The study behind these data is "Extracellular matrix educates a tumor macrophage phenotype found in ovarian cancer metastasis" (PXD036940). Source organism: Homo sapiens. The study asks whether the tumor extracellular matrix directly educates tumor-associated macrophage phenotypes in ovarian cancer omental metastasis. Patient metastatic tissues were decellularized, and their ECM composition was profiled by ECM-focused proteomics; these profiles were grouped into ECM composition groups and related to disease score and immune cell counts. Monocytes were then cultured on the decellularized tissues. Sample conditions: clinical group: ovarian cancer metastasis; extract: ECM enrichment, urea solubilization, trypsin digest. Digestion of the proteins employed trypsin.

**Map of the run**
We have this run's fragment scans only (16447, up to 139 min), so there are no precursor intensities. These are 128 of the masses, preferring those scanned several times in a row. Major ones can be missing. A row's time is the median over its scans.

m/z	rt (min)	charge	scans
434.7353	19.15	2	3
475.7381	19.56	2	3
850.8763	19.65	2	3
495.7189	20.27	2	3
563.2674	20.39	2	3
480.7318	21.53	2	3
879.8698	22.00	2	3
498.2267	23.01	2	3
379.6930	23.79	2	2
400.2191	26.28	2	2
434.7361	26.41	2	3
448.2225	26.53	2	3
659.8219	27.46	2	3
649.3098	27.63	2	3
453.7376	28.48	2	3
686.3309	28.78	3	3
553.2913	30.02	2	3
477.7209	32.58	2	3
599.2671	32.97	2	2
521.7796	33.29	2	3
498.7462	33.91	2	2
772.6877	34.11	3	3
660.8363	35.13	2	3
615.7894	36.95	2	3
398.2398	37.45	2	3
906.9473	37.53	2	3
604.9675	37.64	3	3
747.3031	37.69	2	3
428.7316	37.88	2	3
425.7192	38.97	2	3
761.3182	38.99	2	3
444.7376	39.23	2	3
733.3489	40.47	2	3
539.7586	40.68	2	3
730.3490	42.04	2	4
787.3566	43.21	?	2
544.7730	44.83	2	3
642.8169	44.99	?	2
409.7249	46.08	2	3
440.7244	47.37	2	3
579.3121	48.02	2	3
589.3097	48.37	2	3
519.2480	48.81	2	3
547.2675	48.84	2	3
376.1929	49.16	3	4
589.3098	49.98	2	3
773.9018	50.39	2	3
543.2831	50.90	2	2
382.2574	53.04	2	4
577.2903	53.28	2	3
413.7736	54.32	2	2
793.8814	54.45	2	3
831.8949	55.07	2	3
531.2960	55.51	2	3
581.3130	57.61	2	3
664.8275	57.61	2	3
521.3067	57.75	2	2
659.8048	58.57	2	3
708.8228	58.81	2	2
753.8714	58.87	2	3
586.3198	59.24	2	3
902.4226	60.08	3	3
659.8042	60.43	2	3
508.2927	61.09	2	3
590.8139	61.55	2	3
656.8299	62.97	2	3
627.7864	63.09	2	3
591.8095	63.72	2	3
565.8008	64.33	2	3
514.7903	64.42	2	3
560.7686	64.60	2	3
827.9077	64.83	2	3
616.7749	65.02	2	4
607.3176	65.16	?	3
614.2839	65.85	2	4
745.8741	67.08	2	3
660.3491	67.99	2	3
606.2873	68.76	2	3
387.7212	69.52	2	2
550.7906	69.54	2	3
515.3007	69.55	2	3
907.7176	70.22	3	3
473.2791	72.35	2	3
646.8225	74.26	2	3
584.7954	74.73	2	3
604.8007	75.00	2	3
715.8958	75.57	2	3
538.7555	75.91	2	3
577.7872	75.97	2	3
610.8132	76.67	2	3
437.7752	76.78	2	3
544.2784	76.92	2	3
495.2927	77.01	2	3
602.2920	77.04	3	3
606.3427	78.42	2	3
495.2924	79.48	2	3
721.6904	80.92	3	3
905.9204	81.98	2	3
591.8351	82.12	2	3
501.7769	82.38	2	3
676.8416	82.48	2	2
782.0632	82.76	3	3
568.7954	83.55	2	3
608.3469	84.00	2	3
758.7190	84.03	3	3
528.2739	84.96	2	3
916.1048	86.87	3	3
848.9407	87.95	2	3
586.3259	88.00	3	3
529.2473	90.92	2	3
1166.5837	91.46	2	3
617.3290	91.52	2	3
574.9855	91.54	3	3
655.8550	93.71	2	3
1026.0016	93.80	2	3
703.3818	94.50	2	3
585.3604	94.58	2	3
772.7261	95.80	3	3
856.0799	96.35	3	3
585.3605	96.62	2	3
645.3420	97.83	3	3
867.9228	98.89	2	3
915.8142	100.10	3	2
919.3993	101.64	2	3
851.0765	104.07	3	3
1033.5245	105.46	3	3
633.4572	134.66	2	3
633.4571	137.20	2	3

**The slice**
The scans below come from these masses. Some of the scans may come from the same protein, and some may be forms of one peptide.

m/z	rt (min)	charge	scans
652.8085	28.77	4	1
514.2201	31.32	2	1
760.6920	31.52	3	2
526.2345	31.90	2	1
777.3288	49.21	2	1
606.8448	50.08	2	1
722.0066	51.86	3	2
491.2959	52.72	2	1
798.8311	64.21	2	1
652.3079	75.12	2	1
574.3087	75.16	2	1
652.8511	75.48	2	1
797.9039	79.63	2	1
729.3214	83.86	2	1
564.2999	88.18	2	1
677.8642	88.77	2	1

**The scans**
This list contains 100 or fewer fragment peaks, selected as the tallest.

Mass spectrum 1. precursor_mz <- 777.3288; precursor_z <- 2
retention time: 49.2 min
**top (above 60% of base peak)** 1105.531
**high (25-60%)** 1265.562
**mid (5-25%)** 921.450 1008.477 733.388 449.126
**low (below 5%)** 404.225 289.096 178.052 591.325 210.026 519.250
Ions assigned: 404.225 y4; 519.250 y5 +D; 733.388 y7 +TL; 921.450 y9 +GM; 1008.477 y10 +S; 1105.531 y11 +P; 1265.562 y12 +C(cam); 289.096 b2 +C(cam)Q; 449.126 b3 +C(cam)
Top hit: C(cam)QC(cam)PSGMTLDATGR
Probability: 99%

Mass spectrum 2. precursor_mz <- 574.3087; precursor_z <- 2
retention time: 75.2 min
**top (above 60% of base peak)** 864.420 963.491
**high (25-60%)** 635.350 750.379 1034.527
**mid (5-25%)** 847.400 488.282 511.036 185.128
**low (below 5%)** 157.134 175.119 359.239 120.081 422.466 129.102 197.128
Ions assigned: 175.119 y1 +R; 359.239 y3 +LA; 488.282 y4 +E; 635.350 y5 +F; 750.379 y6 +D; 864.420 y7 +N; 963.491 y8 +V; 1034.527 y9 +A; 185.128 b2 +LA; 847.400 y7-NH3; 157.134 a2; 120.081 imm(F)
Top hit: LAVNDFELAR
Probability: 99%

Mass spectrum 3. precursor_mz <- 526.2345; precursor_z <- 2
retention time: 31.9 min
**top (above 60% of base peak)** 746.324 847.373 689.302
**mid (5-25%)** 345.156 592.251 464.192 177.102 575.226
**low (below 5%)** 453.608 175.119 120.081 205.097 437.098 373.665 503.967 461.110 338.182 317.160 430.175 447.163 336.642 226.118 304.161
Ions assigned: 175.119 y1 +R; 304.161 y2 +E; 464.192 y3 +C(cam); 592.251 y4 +Q; 689.302 y5 +P; 345.156 y5 2+; 746.324 y6 +G; 373.665 y6 2+; 847.373 y7 +T; 205.097 b2 +GF; 447.163 y3-NH3; 575.226 y4-NH3; 336.642 y5-NH3 2+; 177.102 a2; 226.118 PQ internal; 120.081 imm(F)
Top hit: GFTGPQC(cam)ER
Probability: 99%

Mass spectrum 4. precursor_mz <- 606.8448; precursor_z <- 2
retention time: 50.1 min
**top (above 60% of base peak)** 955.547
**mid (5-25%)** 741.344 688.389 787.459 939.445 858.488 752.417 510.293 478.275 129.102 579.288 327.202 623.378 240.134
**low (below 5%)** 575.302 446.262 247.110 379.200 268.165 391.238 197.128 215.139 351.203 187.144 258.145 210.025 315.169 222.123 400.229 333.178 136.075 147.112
Ions assigned: 147.112 y1 +K; 333.178 y3 +EG; 446.262 y4 +L; 575.302 y5 +E; 688.389 y6 +L; 787.459 y7 +V; 858.488 y8 +A; 955.547 y9 +P; 478.275 y9 2+; 258.145 b2 +KE; 129.102 y1-H2O; 315.169 y3-H2O; 240.134 b2-H2O; 327.202 a3; 268.165 PAV internal; 510.293 PAVLE internal; 623.378 PAVLEL internal
Top hit: KEPAVLELEGK
Probability: 99%

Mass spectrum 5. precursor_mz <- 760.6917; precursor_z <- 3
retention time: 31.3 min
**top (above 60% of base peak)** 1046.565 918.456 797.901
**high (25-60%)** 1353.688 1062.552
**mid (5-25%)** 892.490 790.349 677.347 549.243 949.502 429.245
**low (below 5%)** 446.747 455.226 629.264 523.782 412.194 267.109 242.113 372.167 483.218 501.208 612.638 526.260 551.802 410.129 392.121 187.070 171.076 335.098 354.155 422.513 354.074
Ions assigned: 429.245 y5; 892.490 y10; 446.747 y10 2+; 949.502 y11 +G; 1046.565 y12 +P; 523.782 y12 2+; 1353.688 y15 +P(ox)GH; 677.347 y15 2+; 797.901 y18 2+ +P(ox)GA; 918.456 y21 2+ +P(ox)GA; 187.070 b2 +GE; 171.076 P(ox)G internal; 242.113 P(ox)GA internal; 483.218 P(ox)GAP(ox)GA internal; 549.243 P(ox)GAP(ox)GH internal
Top hit: GENGSP(ox)GAP(ox)GAP(ox)GHPGPP(ox)GPVGPAGK
Probability: 30%
Next best: another sequence or form (prob. 70%)

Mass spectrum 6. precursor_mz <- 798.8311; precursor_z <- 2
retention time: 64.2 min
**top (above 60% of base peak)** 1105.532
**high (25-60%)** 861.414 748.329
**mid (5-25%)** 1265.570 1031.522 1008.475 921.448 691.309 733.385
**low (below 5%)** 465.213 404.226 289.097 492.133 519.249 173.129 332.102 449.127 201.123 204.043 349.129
Relative to scan 1, this peptide measures about 43.00 Da heavier. Recurring here: scan 1's y4, y5, y7, y9, y10, y11 and y12. Moved by the same mass: that scan's b2 to 332.102, b3 to 492.133.
Ions assigned: 404.226 y4; 519.249 y5 +D; 733.385 y7 +TL; 921.448 y9 +GM; 1008.475 y10 +S; 1105.532 y11 +P; 1265.570 y12 +C(cam); 204.043 b1 +(carb)-C(cam); 332.102 b2 +Q; 492.133 b3 +C(cam); 289.097 QC(cam) internal
Top hit: (carb)-C(cam)QC(cam)PSGMTLDATGR
Probability: 90%

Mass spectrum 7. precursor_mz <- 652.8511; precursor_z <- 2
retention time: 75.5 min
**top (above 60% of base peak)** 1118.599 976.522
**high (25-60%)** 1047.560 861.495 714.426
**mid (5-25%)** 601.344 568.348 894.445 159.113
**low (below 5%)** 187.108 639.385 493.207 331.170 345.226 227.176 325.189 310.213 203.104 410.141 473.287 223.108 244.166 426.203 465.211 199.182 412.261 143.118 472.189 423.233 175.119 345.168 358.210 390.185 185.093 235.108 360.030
Ions assigned: 175.119 y1 +R; 345.226 y3 +GI; 473.287 y4 +Q; 601.344 y5 +Q; 714.426 y6 +I; 861.495 y7 +F; 976.522 y8 +D; 1047.560 y9 +A; 1118.599 y10 +A; 187.108 b2 +SV; 426.203 b5-H2O; 159.113 a2
Top hit: SVAADFIQQGIR
Probability: 99%

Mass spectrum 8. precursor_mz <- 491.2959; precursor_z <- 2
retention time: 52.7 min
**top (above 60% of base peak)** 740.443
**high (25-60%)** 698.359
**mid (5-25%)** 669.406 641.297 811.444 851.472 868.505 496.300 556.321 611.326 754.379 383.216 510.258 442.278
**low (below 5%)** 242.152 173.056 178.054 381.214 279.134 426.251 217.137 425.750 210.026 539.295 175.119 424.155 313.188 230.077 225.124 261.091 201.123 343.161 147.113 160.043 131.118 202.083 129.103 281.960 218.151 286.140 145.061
Ions assigned: 175.119 y1 +R; 442.278 y4 +GPL; 556.321 y5 +N; 669.406 y6 +L; 740.443 y7 +A; 868.505 y8 +Q; 242.152 b2 +IQ; 313.188 b3 +A; 539.295 y5-NH3; 851.472 y8-NH3; 225.124 b2-NH3
Top hit: IQALNGPLR
Probability: 99%

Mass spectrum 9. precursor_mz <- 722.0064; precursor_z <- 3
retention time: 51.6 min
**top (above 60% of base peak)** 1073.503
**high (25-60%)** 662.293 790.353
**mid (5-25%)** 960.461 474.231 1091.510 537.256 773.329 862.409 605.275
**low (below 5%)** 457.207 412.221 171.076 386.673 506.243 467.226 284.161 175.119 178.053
Ions assigned: 175.119 y1 +R; 474.231 y4 +P(ox)GE; 605.275 y5 +M; 662.293 y6 +G; 790.353 y7 +Q; 960.461 y9 +GL; 1073.503 y10 +P(ox); 537.256 y10 2+; 467.226 b6; 862.409 b11; 1091.510 b14 +AGT; 457.207 y4-NH3; 773.329 y7-NH3; 386.673 y7-H2O 2+; 506.243 b7-H2O; 171.076 P(ox)G internal; 284.161 P(ox)GL internal; 412.221 P(ox)GLQ internal
Top hit: GAAGPP(ox)GPP(ox)GAAGTP(ox)GLQGMP(ox)GER
Probability: 35%
Next best: another sequence or form (prob. 65%)

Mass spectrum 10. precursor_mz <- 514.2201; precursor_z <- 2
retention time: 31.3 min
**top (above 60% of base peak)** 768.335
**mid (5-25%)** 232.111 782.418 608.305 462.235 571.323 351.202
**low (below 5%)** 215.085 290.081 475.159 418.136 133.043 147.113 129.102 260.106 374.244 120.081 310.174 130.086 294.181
Ions assigned: 147.113 y1 +K; 294.181 y2 +F; 351.202 y3 +G; 608.305 y5 +EQ; 768.335 y6 +C(cam); 260.106 b2 +C(cam)V; 129.102 y1-H2O; 130.086 y1-NH3; 462.235 y4-NH3; 133.043 a1; 232.111 a2; 290.081 C(cam)E internal; 418.136 C(cam)EQ internal; 475.159 C(cam)EQG internal; 120.081 imm(F)
Top hit: C(cam)VC(cam)EQGFK
Probability: 99%

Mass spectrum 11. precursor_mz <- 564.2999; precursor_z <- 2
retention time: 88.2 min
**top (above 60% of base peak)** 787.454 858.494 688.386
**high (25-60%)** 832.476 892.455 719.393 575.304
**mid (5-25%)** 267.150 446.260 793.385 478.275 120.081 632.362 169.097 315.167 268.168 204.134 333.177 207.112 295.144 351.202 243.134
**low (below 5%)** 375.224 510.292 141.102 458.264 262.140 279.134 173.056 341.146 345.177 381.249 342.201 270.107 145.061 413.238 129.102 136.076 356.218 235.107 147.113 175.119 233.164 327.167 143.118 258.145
Against scan 4, this peptide measures about 85.09 Da lighter. The peaks in common include that scan's y1, y3, y4, y5, y6, y7, y8 and y9 2+. Moved by the same mass: that scan's b2 to 173.056 (b1 here).
Ions assigned: 147.113 y1 +K; 204.134 y2 +G; 333.177 y3 +E; 446.260 y4 +L; 575.304 y5 +E; 688.386 y6 +L; 787.454 y7 +V; 858.494 y8 +A; 478.275 y9 2+ +P; 173.056 b1 +(carb)-E; 270.107 b2 +P; 341.146 b3 +A; 129.102 y1-H2O; 315.167 y3-H2O; 145.061 a1; 141.102 PA-CO internal; 169.097 PA internal; 243.134 LE internal; 268.168 PAV internal; 342.201 VLE internal; 356.218 LEL internal; 381.249 PAVL internal; 413.238 AVLE internal; 510.292 PAVLE internal
Top hit: (carb)-EPAVLELEGK
Probability: 90%

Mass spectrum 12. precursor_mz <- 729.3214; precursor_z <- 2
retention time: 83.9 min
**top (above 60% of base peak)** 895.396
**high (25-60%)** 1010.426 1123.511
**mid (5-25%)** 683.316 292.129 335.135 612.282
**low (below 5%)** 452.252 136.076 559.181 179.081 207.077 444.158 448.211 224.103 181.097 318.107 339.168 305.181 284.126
Ions assigned: 305.181 y3 +SAK; 452.252 y4 +F; 612.282 y5 +C(cam); 683.316 y6 +A; 895.396 y8 +PD; 1010.426 y9 +D; 1123.511 y10 +I; 207.077 b1 +(carb)-Y; 335.135 b2 +Q; 318.107 b2-NH3; 179.081 a1; 284.126 PDA internal; 444.158 PDAC(cam) internal; 136.076 imm(Y)
Top hit: (carb)-YQIDPDAC(cam)FSAK
Probability: 85%
Next best: another sequence or form (prob. 15%)

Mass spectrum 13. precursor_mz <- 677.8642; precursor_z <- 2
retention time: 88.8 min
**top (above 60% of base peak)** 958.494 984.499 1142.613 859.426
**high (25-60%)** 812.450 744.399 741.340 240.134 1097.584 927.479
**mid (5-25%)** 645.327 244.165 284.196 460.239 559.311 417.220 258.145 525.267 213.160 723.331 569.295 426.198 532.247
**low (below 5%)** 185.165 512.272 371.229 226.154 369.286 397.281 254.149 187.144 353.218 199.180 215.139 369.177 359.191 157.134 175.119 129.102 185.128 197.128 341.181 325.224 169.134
Ions assigned: 244.165 y2 +PK; 359.191 y3 +D; 460.239 y4 +T; 559.311 y5 +V; 812.450 y8 +GPV; 927.479 y9 +D; 984.499 y10 +G; 1097.584 y11 +L; 258.145 b2 +(carb)-TL; 371.229 b3 +L; 129.102 y1-H2O; 226.154 y2-H2O; 341.181 y3-H2O; 240.134 b2-H2O; 353.218 b3-H2O; 525.267 b5-H2O; 254.149 GPV internal; 284.196 LLG internal; 369.177 DGPV internal; 512.272 PVVTD internal
Top hit: (carb)-TLLGDGPVVTDPK
Probability: 80%
Next best: another sequence or form (prob. 20%)

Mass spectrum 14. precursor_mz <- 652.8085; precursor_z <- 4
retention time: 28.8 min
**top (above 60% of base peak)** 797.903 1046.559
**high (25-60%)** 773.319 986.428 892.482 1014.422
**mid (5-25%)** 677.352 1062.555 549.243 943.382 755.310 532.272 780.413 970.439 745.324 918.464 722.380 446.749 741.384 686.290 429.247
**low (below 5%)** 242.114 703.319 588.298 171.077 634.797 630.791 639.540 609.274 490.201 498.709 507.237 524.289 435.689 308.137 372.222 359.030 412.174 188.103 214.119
Ions assigned: 372.222 y4; 429.247 y5 +G; 892.482 y10; 446.749 y10 2+; 1062.555 y12 +P(ox)G; 677.352 y15 2+ +PGH; 741.384 y17 2+ +GA; 797.903 y18 2+ +P(ox); 532.272 y18 3+; 918.464 y21 2+ +P(ox)GA; 686.290 b7; 773.319 b8 +S; 943.382 b10 +P(ox)G; 1014.422 b11 +A; 755.310 b8-H2O; 498.709 b11-H2O 2+; 745.324 a8; 986.428 a11; 171.077 P(ox)G internal; 242.114 P(ox)GA internal; 308.137 GHP(ox) internal
Top hit: GDRGENGSP(ox)GAP(ox)GAPGHP(ox)GPP(ox)GPVGPAGK
Probability: 20%
Next best: GDRGENGSP(ox)GAP(ox)GAP(ox)GHPGPP(ox)GPVGPAGK (prob. 15%); another sequence or form (prob. 65%)

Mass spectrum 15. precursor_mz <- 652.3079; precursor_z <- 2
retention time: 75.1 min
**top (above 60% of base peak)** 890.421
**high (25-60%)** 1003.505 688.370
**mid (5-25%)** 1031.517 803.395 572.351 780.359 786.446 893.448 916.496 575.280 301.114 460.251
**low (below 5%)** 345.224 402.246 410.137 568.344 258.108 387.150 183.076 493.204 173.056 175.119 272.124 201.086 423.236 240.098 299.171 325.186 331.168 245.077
Ions assigned: 175.119 y1 +R; 345.224 y3 +AV; 460.251 y4 +D; 575.280 y5 +D; 803.395 y7 +DI; 890.421 y8 +S; 1003.505 y9 +I; 173.056 b1 +(carb)-E; 301.114 b2 +Q
Top hit: (carb)-EQISDIDDAVR
Probability: 90%

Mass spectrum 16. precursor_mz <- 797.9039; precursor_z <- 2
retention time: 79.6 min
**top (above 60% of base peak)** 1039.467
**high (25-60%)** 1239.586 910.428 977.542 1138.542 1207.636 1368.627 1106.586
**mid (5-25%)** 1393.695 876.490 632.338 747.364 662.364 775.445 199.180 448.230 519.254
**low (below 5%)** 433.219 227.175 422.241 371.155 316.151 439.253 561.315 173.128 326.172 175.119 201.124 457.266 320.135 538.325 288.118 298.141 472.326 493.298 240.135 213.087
Ions assigned: 175.119 y1 +R; 519.254 y5; 632.338 y6 +I; 747.364 y7 +N(deam); 910.428 y8 +Y; 1039.467 y9 +E; 1138.542 y10 +V; 1239.586 y11 +T; 1368.627 y12 +E; 227.175 b2 +LL; 457.266 b4 +ET; 439.253 b4-H2O; 538.325 b5-H2O; 199.180 a2; 173.128 TV-CO internal; 201.124 TV internal; 298.141 N(deam)IS-H2O internal; 316.151 N(deam)IS internal
Top hit: LLETVEYN(deam)ISGAER
Probability: 99%

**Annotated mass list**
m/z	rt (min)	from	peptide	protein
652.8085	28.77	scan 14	GDRGENGSP(ox)GAP(ox)GAPGHP(ox)GPP(ox)GPVGPAGK (only a guess)	COL3A1, if the peptide is right
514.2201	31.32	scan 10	C(cam)VC(cam)EQGFK	TNC
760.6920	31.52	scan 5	GENGSP(ox)GAP(ox)GAP(ox)GHPGPP(ox)GPVGPAGK (only a guess)	COL3A1, if the peptide is right
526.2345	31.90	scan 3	GFTGPQC(cam)ER	FBN1 (or a close relative)
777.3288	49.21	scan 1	C(cam)QC(cam)PSGMTLDATGR	FBN1
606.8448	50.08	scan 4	KEPAVLELEGK	CAP1
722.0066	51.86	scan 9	GAAGPP(ox)GPP(ox)GAAGTP(ox)GLQGMP(ox)GER (only a guess)	COL3A1, if the peptide is right
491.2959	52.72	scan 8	IQALNGPLR	TNC
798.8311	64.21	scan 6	(carb)-C(cam)QC(cam)PSGMTLDATGR	FBN1
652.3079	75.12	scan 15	(carb)-EQISDIDDAVR	SUB1
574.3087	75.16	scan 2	LAVNDFELAR	FKBP4
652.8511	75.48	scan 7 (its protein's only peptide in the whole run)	SVAADFIQQGIR	BDH2 (rests on one peptide)
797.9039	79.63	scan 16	LLETVEYN(deam)ISGAER	TNC
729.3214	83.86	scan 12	(carb)-YQIDPDAC(cam)FSAK	VDAC1
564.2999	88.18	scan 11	(carb)-EPAVLELEGK	CAP1
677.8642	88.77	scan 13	(carb)-TLLGDGPVVTDPK (uncertain)	ARHGDIB, if the peptide is right

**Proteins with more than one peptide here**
- Scans 1, 3 and 6: 2 peptides of Fibrillin-1 (FBN1, P35555). These scans cover residues 171-179 and 935-948 of its 2871 residues. 1 of the peptides could also come from a close relative.
- Scans 4 and 11: 2 peptides of Adenylyl cyclase-associated protein 1 (CAP1, Q01518). These scans cover residues 317-327 of its 475 residues.
- Scans 8, 10 and 16: 3 peptides of Tenascin (TNC, P24821). These scans cover residues 454-461, 1478-1491 and 1955-1963 of its 2201 residues.